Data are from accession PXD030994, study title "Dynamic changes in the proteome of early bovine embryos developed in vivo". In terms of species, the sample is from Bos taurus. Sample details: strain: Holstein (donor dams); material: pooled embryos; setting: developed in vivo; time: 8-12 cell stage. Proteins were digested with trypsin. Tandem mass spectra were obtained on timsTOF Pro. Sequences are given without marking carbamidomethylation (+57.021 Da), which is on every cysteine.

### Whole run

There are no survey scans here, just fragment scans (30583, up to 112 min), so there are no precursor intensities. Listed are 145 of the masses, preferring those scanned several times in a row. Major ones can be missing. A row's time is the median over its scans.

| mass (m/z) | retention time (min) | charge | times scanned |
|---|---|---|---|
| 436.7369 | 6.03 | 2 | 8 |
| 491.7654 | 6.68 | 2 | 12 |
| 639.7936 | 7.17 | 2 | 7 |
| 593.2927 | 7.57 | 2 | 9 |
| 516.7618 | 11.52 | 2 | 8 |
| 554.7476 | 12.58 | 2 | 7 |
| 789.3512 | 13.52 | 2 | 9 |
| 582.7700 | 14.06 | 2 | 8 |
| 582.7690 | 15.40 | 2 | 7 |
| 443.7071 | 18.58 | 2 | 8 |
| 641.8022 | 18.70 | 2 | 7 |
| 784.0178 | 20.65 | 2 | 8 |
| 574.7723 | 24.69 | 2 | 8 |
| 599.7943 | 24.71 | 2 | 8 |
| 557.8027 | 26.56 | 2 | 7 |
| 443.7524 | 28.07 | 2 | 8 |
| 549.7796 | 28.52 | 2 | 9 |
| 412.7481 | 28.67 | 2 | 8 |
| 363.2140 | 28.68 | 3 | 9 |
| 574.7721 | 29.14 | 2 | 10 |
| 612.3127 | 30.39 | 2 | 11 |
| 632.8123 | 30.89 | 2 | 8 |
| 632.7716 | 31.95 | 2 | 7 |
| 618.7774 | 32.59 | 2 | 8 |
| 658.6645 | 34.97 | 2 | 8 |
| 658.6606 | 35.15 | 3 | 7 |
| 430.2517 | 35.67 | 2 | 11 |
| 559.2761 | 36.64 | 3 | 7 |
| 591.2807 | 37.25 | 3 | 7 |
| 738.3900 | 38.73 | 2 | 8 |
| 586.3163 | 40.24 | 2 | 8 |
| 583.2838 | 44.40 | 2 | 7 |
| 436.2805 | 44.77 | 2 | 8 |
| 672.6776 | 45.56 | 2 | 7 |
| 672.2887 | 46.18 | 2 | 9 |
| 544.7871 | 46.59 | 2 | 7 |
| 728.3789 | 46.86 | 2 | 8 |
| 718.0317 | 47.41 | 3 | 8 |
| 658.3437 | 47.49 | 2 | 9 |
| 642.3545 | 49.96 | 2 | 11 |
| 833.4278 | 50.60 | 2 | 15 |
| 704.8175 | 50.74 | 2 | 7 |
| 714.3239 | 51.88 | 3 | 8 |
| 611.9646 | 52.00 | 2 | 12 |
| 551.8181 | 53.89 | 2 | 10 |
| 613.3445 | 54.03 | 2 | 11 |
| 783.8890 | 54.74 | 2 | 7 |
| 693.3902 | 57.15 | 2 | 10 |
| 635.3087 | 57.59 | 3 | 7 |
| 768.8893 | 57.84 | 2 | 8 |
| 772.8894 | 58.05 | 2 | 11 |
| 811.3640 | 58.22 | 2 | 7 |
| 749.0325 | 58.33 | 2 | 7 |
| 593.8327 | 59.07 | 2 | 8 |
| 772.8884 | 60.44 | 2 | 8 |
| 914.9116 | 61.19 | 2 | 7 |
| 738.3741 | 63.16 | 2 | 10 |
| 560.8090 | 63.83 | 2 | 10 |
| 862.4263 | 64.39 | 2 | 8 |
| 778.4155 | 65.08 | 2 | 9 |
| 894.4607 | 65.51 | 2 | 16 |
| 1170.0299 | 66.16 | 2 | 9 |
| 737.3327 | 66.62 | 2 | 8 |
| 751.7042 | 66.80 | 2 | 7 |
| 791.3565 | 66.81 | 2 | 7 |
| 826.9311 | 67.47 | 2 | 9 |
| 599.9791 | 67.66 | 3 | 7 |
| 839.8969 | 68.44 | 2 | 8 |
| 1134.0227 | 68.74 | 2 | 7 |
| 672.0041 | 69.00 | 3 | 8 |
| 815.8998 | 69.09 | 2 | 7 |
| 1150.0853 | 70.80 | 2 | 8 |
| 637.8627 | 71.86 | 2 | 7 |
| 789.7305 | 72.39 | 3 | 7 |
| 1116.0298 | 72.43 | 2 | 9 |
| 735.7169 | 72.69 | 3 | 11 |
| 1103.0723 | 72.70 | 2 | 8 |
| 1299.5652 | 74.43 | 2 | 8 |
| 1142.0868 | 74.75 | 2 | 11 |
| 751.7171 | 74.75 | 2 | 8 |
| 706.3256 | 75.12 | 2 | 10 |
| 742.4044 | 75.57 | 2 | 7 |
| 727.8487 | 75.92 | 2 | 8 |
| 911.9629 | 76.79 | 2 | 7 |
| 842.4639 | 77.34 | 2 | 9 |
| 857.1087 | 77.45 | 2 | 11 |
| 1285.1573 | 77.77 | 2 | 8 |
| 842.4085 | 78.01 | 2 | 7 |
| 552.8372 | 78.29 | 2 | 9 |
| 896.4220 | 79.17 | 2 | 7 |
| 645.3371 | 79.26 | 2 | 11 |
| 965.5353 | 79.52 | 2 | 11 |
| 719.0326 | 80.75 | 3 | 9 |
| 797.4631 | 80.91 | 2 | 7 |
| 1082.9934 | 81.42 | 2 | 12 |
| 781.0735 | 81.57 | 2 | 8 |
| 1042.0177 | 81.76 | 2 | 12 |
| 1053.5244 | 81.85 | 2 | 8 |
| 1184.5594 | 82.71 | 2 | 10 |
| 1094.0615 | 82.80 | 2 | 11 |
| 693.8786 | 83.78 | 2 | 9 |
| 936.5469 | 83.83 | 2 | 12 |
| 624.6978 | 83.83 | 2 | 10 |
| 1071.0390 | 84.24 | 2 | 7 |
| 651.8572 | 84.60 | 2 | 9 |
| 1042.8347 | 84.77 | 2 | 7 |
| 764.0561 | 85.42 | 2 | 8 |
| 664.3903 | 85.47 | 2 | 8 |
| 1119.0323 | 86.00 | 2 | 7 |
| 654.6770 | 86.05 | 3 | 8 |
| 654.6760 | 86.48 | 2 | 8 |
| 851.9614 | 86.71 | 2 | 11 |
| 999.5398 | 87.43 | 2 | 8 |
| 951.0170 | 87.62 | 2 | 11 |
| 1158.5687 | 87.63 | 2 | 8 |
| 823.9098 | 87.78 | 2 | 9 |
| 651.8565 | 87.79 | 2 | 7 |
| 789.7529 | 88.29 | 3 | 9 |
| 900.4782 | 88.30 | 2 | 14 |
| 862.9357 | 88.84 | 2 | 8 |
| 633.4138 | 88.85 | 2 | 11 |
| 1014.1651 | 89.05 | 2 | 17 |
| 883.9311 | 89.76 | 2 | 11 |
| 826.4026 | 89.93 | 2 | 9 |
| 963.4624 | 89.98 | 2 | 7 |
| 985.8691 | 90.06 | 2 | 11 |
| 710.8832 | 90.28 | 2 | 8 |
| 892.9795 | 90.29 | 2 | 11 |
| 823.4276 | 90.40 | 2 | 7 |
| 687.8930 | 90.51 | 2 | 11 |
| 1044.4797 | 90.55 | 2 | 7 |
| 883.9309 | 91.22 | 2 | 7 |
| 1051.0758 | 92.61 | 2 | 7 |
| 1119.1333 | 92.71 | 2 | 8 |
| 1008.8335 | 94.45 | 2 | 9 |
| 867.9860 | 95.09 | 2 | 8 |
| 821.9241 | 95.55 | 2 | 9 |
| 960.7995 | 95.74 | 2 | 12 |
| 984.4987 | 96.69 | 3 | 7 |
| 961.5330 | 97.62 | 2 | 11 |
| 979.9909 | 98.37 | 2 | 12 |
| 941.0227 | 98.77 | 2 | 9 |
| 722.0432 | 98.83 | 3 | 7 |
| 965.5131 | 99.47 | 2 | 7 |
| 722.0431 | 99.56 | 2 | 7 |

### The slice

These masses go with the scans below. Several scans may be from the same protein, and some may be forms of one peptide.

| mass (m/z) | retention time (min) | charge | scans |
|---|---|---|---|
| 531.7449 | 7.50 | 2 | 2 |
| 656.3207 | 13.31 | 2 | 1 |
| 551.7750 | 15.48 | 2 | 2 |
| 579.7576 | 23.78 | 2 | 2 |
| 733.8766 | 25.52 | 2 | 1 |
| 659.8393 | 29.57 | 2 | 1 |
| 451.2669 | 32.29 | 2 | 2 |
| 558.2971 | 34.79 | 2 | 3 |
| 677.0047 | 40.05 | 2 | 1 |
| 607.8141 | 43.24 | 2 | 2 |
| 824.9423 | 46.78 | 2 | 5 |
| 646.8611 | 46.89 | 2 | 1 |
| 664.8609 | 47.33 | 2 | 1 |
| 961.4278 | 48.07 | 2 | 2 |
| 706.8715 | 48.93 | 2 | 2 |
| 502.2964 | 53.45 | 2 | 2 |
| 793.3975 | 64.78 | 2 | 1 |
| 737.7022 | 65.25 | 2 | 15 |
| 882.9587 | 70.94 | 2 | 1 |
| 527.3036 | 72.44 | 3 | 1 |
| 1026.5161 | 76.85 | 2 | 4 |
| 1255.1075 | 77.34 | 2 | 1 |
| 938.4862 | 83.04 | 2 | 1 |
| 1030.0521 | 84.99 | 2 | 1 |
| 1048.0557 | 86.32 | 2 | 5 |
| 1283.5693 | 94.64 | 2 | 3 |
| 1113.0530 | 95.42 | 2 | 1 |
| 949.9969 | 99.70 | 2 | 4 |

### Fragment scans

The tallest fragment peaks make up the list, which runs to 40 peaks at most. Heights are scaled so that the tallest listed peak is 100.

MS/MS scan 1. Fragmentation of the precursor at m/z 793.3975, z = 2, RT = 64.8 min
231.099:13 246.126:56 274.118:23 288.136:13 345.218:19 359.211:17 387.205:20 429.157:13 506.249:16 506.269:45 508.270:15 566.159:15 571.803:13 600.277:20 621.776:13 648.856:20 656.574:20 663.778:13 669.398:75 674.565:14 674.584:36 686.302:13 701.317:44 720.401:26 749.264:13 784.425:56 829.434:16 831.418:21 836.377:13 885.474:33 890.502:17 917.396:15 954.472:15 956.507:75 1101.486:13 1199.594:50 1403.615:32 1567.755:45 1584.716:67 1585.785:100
Best hit: CLIDQATDPNILGR (99%)
From: DNA-dependent protein kinase catalytic subunit (PRKDC, E1BLB6)
Explained peaks: 345.22 [y3]; 669.40 [y6]; 784.43 [y7]; 885.47 [y8]; 956.51 [y9]; 1199.59 [y11]; 274.12 [b2]; 387.21 [b3]; 701.32 [b6]; 917.40 [b8]; 246.13 [a2]; 359.21 [a3]; 1585.79 [prec]

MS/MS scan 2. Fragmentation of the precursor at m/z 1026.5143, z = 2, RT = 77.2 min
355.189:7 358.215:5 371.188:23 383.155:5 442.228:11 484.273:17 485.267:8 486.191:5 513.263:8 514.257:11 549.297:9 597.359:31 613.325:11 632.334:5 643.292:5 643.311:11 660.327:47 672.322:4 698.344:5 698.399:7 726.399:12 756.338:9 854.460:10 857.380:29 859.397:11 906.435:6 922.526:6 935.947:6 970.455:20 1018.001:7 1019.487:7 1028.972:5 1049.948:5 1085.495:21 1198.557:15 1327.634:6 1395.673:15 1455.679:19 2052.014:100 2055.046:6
Best hit: IQEIIEQLDITTSEYEK (99%)
From: 60 kDa heat shock protein, mitochondrial (HSPD1, P31081)
Explained peaks: 756.34 [y6]; 857.38 [y7]; 1085.50 [y9]; 1455.68 [y12]; 371.19 [b3]; 484.27 [b4]; 597.36 [b5]; 726.40 [b6]; 854.46 [b7]; 1018.00 [prec-NH3(2+)]

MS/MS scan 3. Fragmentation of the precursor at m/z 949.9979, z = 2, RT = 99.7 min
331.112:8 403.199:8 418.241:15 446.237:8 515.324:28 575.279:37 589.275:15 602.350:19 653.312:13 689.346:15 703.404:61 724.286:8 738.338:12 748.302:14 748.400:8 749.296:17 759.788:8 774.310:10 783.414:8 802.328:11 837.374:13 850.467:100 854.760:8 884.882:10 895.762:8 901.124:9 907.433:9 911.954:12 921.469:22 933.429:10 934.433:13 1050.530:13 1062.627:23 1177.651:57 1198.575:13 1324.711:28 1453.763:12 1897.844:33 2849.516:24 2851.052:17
Best hit: ALNFEFDLVFTSILNR (99%)
From: Bisphosphoglycerate mutase (BPGM, Q3T014)
Explained peaks: 515.32 [y4]; 602.35 [y5]; 703.40 [y6]; 850.47 [y7]; 1062.63 [y9]; 1177.65 [y10]; 1324.71 [y11]; 1453.76 [y12]; 446.24 [b4]; 575.28 [b5]; 837.37 [b7]; 933.43 [b8-NH3]; 418.24 [a4]

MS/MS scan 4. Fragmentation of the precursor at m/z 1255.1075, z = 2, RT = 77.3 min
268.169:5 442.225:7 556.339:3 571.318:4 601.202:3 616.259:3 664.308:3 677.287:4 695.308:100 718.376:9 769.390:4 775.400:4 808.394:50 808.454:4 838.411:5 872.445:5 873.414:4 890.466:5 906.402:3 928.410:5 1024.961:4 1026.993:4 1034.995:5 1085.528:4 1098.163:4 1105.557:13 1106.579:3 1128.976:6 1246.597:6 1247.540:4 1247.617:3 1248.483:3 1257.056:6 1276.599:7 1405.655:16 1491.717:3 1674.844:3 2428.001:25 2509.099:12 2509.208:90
Best hit: AELQLYATEEQQPTVLPGFCSK (90%)
From: Next to BRCA1 gene 1 protein (NBR1, A6QQS9)
Explained peaks: 695.31 [y6]; 808.39 [y7]; 1105.56 [y10]; 442.23 [b4]; 718.38 [b6]; 890.47 [b8]; 1276.60 [b11]; 872.45 [b8-H2O]; 873.41 [b8-NH3]; 1246.60 [prec-NH3(2+)]; 2509.21 [prec]

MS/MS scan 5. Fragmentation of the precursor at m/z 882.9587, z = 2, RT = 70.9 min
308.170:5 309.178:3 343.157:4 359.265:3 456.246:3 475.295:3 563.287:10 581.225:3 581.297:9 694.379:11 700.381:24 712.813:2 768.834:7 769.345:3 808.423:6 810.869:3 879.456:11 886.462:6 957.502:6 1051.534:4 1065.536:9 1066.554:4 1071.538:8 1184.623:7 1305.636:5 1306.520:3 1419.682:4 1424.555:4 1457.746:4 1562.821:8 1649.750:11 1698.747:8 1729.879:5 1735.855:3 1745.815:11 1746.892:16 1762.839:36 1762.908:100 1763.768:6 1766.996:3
Best hit: GHISSVLNAWPEDVIK (90%)
From: Malic enzyme (ME1, B8YB77)
Explained peaks: 359.27 [y3]; 700.38 [y6]; 886.46 [y7]; 957.50 [y8]; 1071.54 [y9]; 1184.62 [y10]; 1457.75 [y13]; 308.17 [b3]; 581.30 [b6]; 694.38 [b7]; 808.42 [b8]; 879.46 [b9]; 1065.54 [b10]; 563.29 [b6-H2O]

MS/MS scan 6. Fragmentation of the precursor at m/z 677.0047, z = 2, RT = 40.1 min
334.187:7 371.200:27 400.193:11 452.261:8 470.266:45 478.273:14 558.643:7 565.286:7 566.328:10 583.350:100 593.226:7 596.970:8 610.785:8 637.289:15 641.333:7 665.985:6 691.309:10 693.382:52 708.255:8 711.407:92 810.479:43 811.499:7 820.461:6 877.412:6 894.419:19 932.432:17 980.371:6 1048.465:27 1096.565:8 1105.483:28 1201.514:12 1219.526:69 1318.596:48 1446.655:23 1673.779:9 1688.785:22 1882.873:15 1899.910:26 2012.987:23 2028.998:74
Best hit: unassigned

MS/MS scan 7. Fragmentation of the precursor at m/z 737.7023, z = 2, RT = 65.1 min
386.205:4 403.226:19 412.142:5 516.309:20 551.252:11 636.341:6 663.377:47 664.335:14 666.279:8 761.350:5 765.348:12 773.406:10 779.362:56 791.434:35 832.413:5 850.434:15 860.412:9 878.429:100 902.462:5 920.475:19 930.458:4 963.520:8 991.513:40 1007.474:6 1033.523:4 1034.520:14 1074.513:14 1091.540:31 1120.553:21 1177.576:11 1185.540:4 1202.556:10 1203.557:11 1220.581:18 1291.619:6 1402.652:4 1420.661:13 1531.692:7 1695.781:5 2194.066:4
Best hit: unidentified

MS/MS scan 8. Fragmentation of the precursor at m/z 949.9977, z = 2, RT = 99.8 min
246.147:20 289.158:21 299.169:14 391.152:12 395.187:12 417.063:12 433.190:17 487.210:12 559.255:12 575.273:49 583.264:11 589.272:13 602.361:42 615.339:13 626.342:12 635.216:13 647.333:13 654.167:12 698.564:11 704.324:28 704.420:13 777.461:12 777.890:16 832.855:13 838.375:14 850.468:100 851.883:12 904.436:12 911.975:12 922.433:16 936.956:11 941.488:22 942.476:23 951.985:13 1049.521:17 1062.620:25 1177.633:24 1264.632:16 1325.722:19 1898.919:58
The same precursor as scan 3 and at about the same time. Shared peaks include that scan's b5, y5, y7, y9 and y10.
Best hit: ALNFEFDLVFTSILNR (90%)
From: Bisphosphoglycerate mutase (BPGM, Q3T014)
Explained peaks: 289.16 [y2]; 602.36 [y5]; 850.47 [y7]; 1062.62 [y9]; 1177.63 [y10]; 299.17 [b3]; 575.27 [b5]; 1049.52 [b9]; 704.32 [b6-H2O]; 941.49 [prec-NH3(2+)]

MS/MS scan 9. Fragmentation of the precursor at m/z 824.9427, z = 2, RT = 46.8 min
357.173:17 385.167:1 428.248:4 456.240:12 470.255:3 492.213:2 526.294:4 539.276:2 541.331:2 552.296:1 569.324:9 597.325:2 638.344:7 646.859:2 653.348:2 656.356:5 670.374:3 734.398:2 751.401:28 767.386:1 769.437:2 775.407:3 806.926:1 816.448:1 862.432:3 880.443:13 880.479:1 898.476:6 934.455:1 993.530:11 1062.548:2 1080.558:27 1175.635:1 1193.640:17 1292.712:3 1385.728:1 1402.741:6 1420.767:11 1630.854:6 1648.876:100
Best hit: VEQVLSLEPQHELK (99%)
From: Vesicle-associated membrane protein-associated protein B (VAPB, A2VDZ9)
Explained peaks: 526.29 [y4]; 751.40 [y6]; 880.44 [y7]; 993.53 [y8]; 1080.56 [y9]; 1193.64 [y10]; 597.33 [y10(2+)]; 1292.71 [y11]; 646.86 [y11(2+)]; 1420.77 [y12]; 775.41 [y13(2+)]; 357.17 [b3]; 456.24 [b4]; 569.32 [b5]; 656.36 [b6]; 769.44 [b7]; 898.48 [b8]; 862.43 [y7-H2O]; 1062.55 [y9-H2O]; 1175.64 [y10-H2O]; 552.30 [b5-NH3]; 638.34 [b6-H2O]; 428.25 [a4]; 541.33 [a5]; 1648.88 [prec]; 470.26 [internal EQVL]; 492.21 [internal EPQH]

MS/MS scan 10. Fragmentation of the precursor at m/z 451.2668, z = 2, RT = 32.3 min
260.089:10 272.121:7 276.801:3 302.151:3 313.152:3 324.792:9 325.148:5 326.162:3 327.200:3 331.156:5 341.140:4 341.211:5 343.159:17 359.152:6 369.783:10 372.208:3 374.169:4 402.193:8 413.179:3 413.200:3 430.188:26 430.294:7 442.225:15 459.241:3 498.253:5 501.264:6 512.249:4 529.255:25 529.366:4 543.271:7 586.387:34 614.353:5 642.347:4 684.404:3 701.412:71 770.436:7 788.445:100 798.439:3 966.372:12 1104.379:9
Best hit: LSDGVAVLK (99%)
From: 60 kDa heat shock protein, mitochondrial (HSPD1, P31081)
Explained peaks: 430.29 [y4]; 529.37 [y5]; 586.39 [y6]; 701.41 [y7]; 788.45 [y8]; 543.27 [b6]; 642.35 [b7]; 770.44 [y8-H2O]; 272.12 [internal DGV]; 327.20 [internal GVAV]; 343.16 [internal DGVA]; 359.15 [internal SDGV]

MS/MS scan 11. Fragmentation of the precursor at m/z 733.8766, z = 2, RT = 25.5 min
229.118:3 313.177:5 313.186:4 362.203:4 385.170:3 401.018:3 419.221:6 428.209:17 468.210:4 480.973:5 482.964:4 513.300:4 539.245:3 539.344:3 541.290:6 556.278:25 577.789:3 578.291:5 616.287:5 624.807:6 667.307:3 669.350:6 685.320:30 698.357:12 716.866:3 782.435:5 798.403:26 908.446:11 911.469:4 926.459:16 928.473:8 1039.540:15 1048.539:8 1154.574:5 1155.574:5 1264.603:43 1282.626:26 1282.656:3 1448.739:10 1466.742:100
Best hit: ALQDLQLEHGSQK (99%)
From: Leucine zipper transcription factor-like protein 1 (LZTFL1, Q3ZBL4)
Explained peaks: 362.20 [y3]; 419.22 [y4]; 556.28 [y5]; 685.32 [y6]; 798.40 [y7]; 926.46 [y8]; 1039.54 [y9]; 1154.57 [y10]; 577.79 [y10(2+)]; 1282.63 [y11]; 698.36 [y12(2+)]; 313.19 [b3]; 428.21 [b4]; 541.29 [b5]; 669.35 [b6]; 782.44 [b7]; 911.47 [b8]; 1048.54 [b9]; 539.25 [y5-NH3]; 667.31 [y6-H2O]; 908.45 [y8-H2O]; 1264.60 [y11-H2O]; 513.30 [a5]; 1466.74 [prec]; 229.12 [internal DL]; 1155.57 [y10 iso1]

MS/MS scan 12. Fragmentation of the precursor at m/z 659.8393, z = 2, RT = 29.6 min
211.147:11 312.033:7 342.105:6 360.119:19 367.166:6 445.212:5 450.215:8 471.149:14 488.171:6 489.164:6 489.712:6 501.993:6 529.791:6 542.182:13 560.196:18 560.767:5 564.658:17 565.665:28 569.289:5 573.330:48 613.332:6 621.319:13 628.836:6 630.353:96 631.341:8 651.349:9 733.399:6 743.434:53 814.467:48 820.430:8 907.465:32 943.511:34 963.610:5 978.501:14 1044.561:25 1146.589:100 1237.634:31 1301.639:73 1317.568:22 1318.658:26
Best hit: TAPAASSLGLSESK (90%)
From: Kinesin family member 4A (KIF4A, A0A3Q1LNN6)
Explained peaks: 450.22 [y4]; 733.40 [y7]; 820.43 [y8]; 907.47 [y9]; 978.50 [y10]; 1146.59 [y12]
Apparently also in the isolation window: QM[Oxidation]TEALGPSTIR, 2+, precursor 660.33. Ions: 573.33 [y5]; 630.35 [y6]; 743.43 [y7]; 814.47 [y8]; 943.51 [y9]; 1044.56 [y10]

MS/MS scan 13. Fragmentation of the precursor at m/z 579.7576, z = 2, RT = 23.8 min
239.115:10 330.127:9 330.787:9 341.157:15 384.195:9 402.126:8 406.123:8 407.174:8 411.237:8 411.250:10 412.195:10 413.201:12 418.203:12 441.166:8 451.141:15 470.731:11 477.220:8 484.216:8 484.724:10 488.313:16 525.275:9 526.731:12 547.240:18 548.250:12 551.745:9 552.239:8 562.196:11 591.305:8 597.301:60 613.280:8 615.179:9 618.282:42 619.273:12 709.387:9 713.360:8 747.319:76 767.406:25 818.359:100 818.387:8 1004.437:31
Best hit: GPWAEAEGDAR (99%)
From: A disintegrin and metalloproteinase with thrombospondin motifs 5 (ADAMTS5, F1MRZ2)
Explained peaks: 418.20 [y4]; 547.24 [y5]; 618.28 [y6]; 747.32 [y7]; 818.36 [y8]; 1004.44 [y9]; 341.16 [b3]; 412.20 [b4]; 330.13 [internal EAE]; 484.22 [internal PWAE]

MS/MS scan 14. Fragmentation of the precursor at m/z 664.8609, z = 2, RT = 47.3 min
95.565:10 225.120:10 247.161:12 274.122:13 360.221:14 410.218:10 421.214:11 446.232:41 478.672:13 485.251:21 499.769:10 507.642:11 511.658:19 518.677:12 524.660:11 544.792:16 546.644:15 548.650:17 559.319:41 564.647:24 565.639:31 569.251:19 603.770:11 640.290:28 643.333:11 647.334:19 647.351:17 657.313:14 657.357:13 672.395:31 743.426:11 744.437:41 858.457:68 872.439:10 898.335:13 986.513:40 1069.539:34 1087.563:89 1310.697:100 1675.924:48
Best hit: QITQDALLAEAR (99%)
From: DNA-dependent protein kinase catalytic subunit (PRKDC, E1BLB6)
Explained peaks: 446.23 [y4]; 559.32 [y5]; 672.40 [y6]; 743.43 [y7]; 858.46 [y8]; 986.51 [y9]; 1087.56 [y10]; 657.31 [b6]; 485.25 [y9-NH3(2+)]; 1069.54 [y10-H2O]; 225.12 [b2-NH3]; 569.25 [b5-NH3]; 640.29 [b6-NH3]

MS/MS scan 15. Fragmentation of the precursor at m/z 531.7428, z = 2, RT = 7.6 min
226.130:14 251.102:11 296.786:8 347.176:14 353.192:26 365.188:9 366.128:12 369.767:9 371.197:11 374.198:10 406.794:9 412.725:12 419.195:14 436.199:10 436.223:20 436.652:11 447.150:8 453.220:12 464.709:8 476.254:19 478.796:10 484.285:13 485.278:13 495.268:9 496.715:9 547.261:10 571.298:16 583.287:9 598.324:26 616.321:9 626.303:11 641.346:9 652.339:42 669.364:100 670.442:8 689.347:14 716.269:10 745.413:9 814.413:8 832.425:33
Best hit: DDYANLHSK (99%)
From: Geranylgeranyl pyrophosphate synthase (GGPS1, P56966)
Explained peaks: 371.20 [y3]; 484.29 [y4]; 598.32 [y5]; 669.36 [y6]; 832.43 [y7]; 353.19 [y3-H2O]; 652.34 [y6-NH3]; 814.41 [y7-H2O]; 447.15 [b4-H2O]; 366.13 [a3]; 365.19 [internal NLH]; 436.22 [internal ANLH]

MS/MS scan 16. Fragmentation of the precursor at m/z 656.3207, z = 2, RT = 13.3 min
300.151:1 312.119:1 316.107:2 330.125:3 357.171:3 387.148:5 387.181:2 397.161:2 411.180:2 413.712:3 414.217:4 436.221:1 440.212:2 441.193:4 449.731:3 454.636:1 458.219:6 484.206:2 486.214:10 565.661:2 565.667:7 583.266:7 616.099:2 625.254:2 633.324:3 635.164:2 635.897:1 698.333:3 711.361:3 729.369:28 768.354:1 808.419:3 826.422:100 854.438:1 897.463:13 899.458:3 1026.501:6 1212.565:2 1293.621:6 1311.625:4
Best hit: VGEEAPPPTGTEK (90%)
From: Next to BRCA1 gene 1 protein (NBR1, A6QQS9)
Explained peaks: 729.37 [y7]; 826.42 [y8]; 413.71 [y8(2+)]; 897.46 [y9]; 1026.50 [y10]; 1212.57 [y12]; 486.21 [b5]; 583.27 [b6]; 711.36 [y7-H2O]; 808.42 [y8-H2O]; 458.22 [a5]; 1311.63 [prec]; 330.13 [internal EEA]; 357.17 [internal PTGT]; 387.15 [internal GEEA]

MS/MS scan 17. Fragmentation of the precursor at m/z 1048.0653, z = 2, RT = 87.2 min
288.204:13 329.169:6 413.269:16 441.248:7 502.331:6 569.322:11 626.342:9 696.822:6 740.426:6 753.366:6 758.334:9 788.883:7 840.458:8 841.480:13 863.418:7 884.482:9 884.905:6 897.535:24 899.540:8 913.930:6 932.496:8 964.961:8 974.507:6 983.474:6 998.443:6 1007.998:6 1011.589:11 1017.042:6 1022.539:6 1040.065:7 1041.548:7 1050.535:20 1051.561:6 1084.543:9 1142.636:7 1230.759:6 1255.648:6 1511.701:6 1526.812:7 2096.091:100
Best hit: DVLIQGLTDENPGLQLTIR (90%)
From: DNA-dependent protein kinase catalytic subunit (PRKDC, E1BLB6)
Explained peaks: 288.20 [y2]; 502.33 [y4]; 897.54 [y8]; 1011.59 [y9]; 1255.65 [y11]; 1526.81 [y14]; 884.48 [y16(2+)]; 569.32 [b5]; 626.34 [b6]; 1084.54 [b10]; 932.50 [y17-NH3(2+)]

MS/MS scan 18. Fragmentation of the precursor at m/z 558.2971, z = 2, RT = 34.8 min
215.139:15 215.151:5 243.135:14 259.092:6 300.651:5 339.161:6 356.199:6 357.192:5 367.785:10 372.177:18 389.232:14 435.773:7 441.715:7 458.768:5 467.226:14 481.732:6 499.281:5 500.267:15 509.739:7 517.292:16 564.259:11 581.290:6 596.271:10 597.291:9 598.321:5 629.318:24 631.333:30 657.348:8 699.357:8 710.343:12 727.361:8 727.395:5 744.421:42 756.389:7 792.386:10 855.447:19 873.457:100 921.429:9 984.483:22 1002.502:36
Best hit: LEELNQLEK (99%)
From: Urotensin 2B (UTS2B, E1BJI3)
Explained peaks: 389.23 [y3]; 517.29 [y4]; 631.33 [y5]; 744.42 [y6]; 873.46 [y7]; 1002.50 [y8]; 243.14 [b2]; 372.18 [b3]; 727.36 [b6]; 499.28 [y4-H2O]; 500.27 [y4-NH3]; 727.40 [y6-NH3]; 855.45 [y7-H2O]; 984.48 [y8-H2O]; 581.29 [b5-H2O]; 710.34 [b6-NH3]; 215.14 [a2]; 699.36 [a6]; 259.09 [internal EE]

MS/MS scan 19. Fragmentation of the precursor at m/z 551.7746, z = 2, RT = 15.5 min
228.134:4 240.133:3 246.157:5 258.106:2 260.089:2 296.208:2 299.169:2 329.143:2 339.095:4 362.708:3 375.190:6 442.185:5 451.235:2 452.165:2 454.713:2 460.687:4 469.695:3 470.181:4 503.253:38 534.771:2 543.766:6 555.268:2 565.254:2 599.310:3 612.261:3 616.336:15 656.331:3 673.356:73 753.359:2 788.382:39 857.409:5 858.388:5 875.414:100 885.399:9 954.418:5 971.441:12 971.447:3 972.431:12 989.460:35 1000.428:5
Best hit: LNSDGLQEAR (99%)
From: Bisphosphoglycerate mutase (BPGM, Q3T014)
Explained peaks: 246.16 [y2]; 375.19 [y3]; 503.25 [y4]; 616.34 [y5]; 673.36 [y6]; 788.38 [y7]; 875.41 [y8]; 989.46 [y9]; 228.13 [b2]; 599.31 [y5-NH3]; 656.33 [y6-NH3]; 858.39 [y8-NH3]; 971.45 [y9-H2O]; 972.43 [y9-NH3]; 470.18 [b5-NH3]; 258.11 [internal QE]; 299.17 [internal GLQ]; 329.14 [internal QEA]

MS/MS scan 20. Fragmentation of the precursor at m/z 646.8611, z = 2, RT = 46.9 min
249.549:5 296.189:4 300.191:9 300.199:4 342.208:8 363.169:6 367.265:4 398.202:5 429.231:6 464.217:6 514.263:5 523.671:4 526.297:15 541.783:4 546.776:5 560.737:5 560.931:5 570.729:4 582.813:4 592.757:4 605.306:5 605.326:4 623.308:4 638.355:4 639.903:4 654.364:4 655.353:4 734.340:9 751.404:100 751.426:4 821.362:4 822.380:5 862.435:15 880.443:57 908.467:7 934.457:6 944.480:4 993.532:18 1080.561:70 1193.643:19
Relative to scan 9, the neutral mass is about 356.16 Da lighter. Recurring here: that scan's y4, y6, y7, y8, y9 and y10. Shifted by that mass: that scan's b6 to 300.19 (b3 here).
Best hit: VLSLEPQHELK (99%)
From: Vesicle-associated membrane protein-associated protein B (VAPB, A2VDZ9)
Explained peaks: 526.30 [y4]; 654.36 [y5]; 751.40 [y6]; 880.44 [y7]; 993.53 [y8]; 1080.56 [y9]; 1193.64 [y10]; 300.19 [b3]; 862.44 [y7-H2O]; 638.36 [prec-NH3(2+)]

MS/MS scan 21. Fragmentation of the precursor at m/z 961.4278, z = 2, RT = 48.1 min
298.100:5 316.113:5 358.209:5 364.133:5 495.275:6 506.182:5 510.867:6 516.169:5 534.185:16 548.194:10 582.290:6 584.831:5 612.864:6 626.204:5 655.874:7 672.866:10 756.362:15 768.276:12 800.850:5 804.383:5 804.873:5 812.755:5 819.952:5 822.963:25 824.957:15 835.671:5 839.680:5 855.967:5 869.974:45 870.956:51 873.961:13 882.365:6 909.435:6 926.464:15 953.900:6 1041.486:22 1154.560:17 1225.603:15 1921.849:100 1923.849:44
Best hit: DAEMSYAIDGLSSSHPNK (99%)
From: Urotensin 2B (UTS2B, E1BJI3)
Explained peaks: 358.21 [y3]; 495.28 [y4]; 582.29 [y5]; 756.36 [y7]; 926.46 [y9]; 1041.49 [y10]; 1154.56 [y11]; 1225.60 [y12]; 316.11 [b3]; 534.19 [b5]; 768.28 [b7]; 909.44 [y9-NH3]; 298.10 [b3-H2O]; 516.17 [b5-H2O]; 1921.85 [prec]

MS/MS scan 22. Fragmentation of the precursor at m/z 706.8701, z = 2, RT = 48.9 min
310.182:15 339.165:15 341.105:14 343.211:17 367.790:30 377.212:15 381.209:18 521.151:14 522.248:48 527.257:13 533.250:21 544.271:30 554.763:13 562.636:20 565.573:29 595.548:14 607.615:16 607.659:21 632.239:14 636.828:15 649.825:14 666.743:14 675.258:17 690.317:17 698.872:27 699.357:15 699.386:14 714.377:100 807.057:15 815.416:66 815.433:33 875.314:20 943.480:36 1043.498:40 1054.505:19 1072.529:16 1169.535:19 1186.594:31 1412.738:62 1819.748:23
Best hit: LLDQQTGLYAYK (99%)
From: Phosphatidylcholine transfer protein (PCTP, P02720)
Explained peaks: 381.21 [y3]; 544.27 [y4]; 714.38 [y6]; 815.42 [y7]; 943.48 [y8]; 699.36 [b6]; 1054.51 [y9-NH3]; 1169.54 [y10-NH3]; 1412.74 [prec]

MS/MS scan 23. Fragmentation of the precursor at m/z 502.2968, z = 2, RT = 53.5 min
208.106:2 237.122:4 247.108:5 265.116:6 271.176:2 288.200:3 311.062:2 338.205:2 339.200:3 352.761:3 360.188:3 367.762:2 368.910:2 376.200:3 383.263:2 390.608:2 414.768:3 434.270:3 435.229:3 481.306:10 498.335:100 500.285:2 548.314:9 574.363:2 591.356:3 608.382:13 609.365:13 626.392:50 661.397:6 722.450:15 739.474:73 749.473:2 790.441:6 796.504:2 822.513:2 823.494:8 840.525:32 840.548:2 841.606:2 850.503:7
Best hit: YTLQPLLR (99%)
From: A disintegrin and metalloproteinase with thrombospondin motifs 5 (ADAMTS5, F1MRZ2)
Explained peaks: 288.20 [y2]; 498.34 [y4]; 626.39 [y5]; 739.47 [y6]; 840.53 [y7]; 265.12 [b2]; 271.18 [y2-NH3]; 481.31 [y4-NH3]; 609.37 [y5-NH3]; 722.45 [y6-NH3]; 822.51 [y7-H2O]; 823.49 [y7-NH3]; 247.11 [b2-H2O]; 360.19 [b3-H2O]; 237.12 [a2]; 339.20 [internal LQP]

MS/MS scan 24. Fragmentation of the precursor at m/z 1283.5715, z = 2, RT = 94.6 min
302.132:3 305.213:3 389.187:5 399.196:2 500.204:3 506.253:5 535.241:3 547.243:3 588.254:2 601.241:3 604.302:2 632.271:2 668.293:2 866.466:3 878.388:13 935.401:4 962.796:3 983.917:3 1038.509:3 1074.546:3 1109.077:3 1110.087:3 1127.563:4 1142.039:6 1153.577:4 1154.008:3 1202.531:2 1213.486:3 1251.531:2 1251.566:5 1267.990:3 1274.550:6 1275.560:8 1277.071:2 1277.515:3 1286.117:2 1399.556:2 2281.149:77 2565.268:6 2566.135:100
Best hit: IM[Oxidation]QSSSEVGYDAMLGDFVNMVEK (60%); or another sequence or form (40%)
From: 60 kDa heat shock protein, mitochondrial (HSPD1, P31081), if the peptide is right
Explained peaks: 506.25 [y4]; 1038.51 [y9]; 389.19 [b3]; 878.39 [b8]; 935.40 [b9]; 1213.49 [b11]; 632.27 [b6-H2O]; 1251.57 [prec-CH4SO(2+)]; 1274.55 [prec-H2O(2+)]; 2566.14 [prec]

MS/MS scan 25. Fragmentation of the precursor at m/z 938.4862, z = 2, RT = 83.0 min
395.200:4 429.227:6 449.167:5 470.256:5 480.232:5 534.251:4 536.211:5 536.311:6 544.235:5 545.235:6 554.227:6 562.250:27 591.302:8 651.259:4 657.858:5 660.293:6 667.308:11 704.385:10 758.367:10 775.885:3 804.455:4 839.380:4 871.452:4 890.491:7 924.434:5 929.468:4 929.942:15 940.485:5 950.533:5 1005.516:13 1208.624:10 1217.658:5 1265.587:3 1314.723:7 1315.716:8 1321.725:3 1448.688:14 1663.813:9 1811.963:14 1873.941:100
Best hit: VLDSM[Oxidation]PVLDSVLSESLR (99%)
From: Prostacyclin synthase (PTGIS, Q29626)
Explained peaks: 591.30 [y5]; 704.39 [y6]; 890.49 [y8]; 1005.52 [y9]; 1217.66 [y11]; 1314.72 [y12]; 657.86 [y12(2+)]; 1663.81 [y15]; 562.25 [b5]; 758.37 [b7]; 871.45 [b8]; 544.24 [b5-H2O]; 534.25 [a5]; 929.47 [prec-H2O(2+)]; 1315.72 [y12 iso1]

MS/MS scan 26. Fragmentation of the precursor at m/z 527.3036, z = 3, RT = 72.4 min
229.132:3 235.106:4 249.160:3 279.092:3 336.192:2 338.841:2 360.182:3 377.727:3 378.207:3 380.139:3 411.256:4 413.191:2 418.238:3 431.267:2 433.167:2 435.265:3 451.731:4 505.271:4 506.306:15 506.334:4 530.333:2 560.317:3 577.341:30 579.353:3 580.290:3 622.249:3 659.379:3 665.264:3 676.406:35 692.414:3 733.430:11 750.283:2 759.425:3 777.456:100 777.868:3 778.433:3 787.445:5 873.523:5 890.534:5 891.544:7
Best hit: no reliable match

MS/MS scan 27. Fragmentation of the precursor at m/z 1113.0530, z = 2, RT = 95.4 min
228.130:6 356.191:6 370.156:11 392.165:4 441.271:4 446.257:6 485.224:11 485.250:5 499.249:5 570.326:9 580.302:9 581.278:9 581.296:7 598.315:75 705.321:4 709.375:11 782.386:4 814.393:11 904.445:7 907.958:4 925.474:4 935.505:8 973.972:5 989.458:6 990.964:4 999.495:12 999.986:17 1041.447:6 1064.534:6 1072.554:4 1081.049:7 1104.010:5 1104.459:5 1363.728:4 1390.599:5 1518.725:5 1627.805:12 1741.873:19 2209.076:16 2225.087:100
Best hit: VQQELPFM[Oxidation]ATENIIM[Oxidation]AMVK (45%); or VQQELPFM[Oxidation]ATENIIMAM[Oxidation]VK (40%)
Localization is not certain.
From: Adenylosuccinate lyase (ADSL, A3KN12)
Explained peaks under the best match: 935.51 [y8]; 1064.53 [y9]; 1627.81 [y14]; 814.39 [y14(2+)]; 999.50 [y17(2+)]; 228.13 [b2]; 356.19 [b3]; 485.22 [b4]; 598.32 [b5]; 989.46 [b8]; 990.96 [y17-NH3(2+)]; 580.30 [b5-H2O]; 581.30 [b5-NH3]; 925.47 [b8-CH4SO]; 1081.05 [prec-CH4SO(2+)]; 2225.09 [prec]; 499.25 [internal QQEL]

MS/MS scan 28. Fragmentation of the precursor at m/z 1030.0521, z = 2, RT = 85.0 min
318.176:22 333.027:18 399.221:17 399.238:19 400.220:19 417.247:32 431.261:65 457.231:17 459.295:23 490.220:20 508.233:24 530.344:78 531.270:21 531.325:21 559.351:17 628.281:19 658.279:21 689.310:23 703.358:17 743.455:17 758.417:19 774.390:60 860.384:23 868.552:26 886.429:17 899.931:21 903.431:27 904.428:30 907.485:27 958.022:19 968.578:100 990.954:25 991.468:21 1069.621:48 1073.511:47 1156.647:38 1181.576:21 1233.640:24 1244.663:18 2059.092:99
Best hit: VFALVDEESTPQLATVLAR (90%)
From: Histone deacetylase 10 (HDAC10, G5E5E4)
Explained peaks: 559.35 [y5]; 743.46 [y7]; 968.58 [y9]; 1069.62 [y10]; 1156.65 [y11]; 318.18 [b3]; 431.26 [b4]; 774.39 [b7]; 903.43 [b8]; 1073.51 [b10-H2O]; 399.22 [internal ALVD]; 904.43 [b8 iso1]

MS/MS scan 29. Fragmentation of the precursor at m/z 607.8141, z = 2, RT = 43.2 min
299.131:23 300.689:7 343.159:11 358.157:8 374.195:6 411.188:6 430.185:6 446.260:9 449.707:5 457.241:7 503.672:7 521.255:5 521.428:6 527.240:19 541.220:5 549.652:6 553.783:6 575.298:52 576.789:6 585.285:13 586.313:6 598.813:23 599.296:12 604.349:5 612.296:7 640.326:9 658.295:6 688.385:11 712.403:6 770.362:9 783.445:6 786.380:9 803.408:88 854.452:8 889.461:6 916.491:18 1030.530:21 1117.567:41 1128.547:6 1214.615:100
Best hit: PSNIDIELADK (99%)
From: Urotensin 2B (UTS2B, E1BJI3)
Explained peaks: 446.26 [y4]; 575.30 [y5]; 688.39 [y6]; 803.41 [y7]; 916.49 [y8]; 1030.53 [y9]; 1117.57 [y10]; 299.13 [b3]; 527.24 [b5]; 640.33 [b6]; 786.38 [y7-NH3]; 598.81 [prec-H2O(2+)]; 599.30 [prec-NH3(2+)]; 1214.62 [prec]; 343.16 [internal NID]; 358.16 [internal DIE]

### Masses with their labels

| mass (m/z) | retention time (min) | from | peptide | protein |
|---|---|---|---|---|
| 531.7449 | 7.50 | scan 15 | DDYANLHSK | GGPS1 |
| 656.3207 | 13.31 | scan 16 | VGEEAPPPTGTEK | NBR1 |
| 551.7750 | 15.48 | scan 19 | LNSDGLQEAR | BPGM |
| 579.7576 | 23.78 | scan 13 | GPWAEAEGDAR | ADAMTS5 |
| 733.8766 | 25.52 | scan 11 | ALQDLQLEHGSQK | LZTFL1 |
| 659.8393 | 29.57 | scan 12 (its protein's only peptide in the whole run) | TAPAASSLGLSESK | KIF4A (rests on one peptide) |
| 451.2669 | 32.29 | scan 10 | LSDGVAVLK | HSPD1 |
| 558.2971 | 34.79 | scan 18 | LEELNQLEK | UTS2B |
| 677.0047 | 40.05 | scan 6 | unlabelled | - |
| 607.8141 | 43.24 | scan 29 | PSNIDIELADK | UTS2B |
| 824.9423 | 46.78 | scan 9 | VEQVLSLEPQHELK | VAPB |
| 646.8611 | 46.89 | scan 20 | VLSLEPQHELK | VAPB |
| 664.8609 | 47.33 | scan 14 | QITQDALLAEAR | PRKDC |
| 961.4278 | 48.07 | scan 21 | DAEMSYAIDGLSSSHPNK | UTS2B |
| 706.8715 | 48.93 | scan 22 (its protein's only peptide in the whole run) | LLDQQTGLYAYK | PCTP (rests on one peptide) |
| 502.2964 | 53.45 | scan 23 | YTLQPLLR | ADAMTS5 |
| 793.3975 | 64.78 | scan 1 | CLIDQATDPNILGR | PRKDC |
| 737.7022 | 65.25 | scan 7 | unlabelled | - |
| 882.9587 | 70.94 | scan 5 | GHISSVLNAWPEDVIK | ME1 |
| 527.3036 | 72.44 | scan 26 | unlabelled | - |
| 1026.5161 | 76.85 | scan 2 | IQEIIEQLDITTSEYEK | HSPD1 |
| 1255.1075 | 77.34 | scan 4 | AELQLYATEEQQPTVLPGFCSK | NBR1 |
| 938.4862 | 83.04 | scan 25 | VLDSM[Oxidation]PVLDSVLSESLR | PTGIS |
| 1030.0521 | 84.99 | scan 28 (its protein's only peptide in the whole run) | VFALVDEESTPQLATVLAR | HDAC10 (rests on one peptide) |
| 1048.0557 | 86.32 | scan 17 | DVLIQGLTDENPGLQLTIR | PRKDC |
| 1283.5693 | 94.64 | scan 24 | IM[Oxidation]QSSSEVGYDAMLGDFVNMVEK (uncertain) | HSPD1, if the peptide is right |
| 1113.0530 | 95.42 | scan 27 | VQQELPFM[Oxidation]ATENIIM[Oxidation]AMVK (site uncertain) | ADSL |
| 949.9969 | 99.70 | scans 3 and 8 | ALNFEFDLVFTSILNR | BPGM |

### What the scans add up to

- Scans 1, 14 and 17: 3 peptides of DNA-dependent protein kinase catalytic subunit (PRKDC, E1BLB6). These scans cover residues 2505-2523, 2956-2967 and 4102-4115 of its 4124 residues.
- Scans 2 and 10: 2 peptides of 60 kDa heat shock protein, mitochondrial (HSPD1, P31081). These scans cover residues 371-387 and 397-405 of its 573 residues. Scan 24 may belong here too.
- Scans 3, 8 and 19: 2 peptides of Bisphosphoglycerate mutase (BPGM, Q3T014). These scans cover residues 30-39 and 47-62 of its 259 residues.
- Scans 4 and 16: 2 peptides of Next to BRCA1 gene 1 protein (NBR1, A6QQS9). These scans cover residues 88-100 and 676-697 of its 986 residues.
- Scans 9 and 20: 2 peptides of Vesicle-associated membrane protein-associated protein B (VAPB, A2VDZ9). These scans cover residues 4-17 of its 243 residues.
- Scans 13 and 23: 2 peptides of A disintegrin and metalloproteinase with thrombospondin motifs 5 (ADAMTS5, F1MRZ2). These scans cover residues 165-183 of its 934 residues.
- Scans 18, 21 and 29: 3 peptides of Urotensin 2B (UTS2B, E1BJI3). These scans cover residues 64-83 and 93-110 of its 119 residues.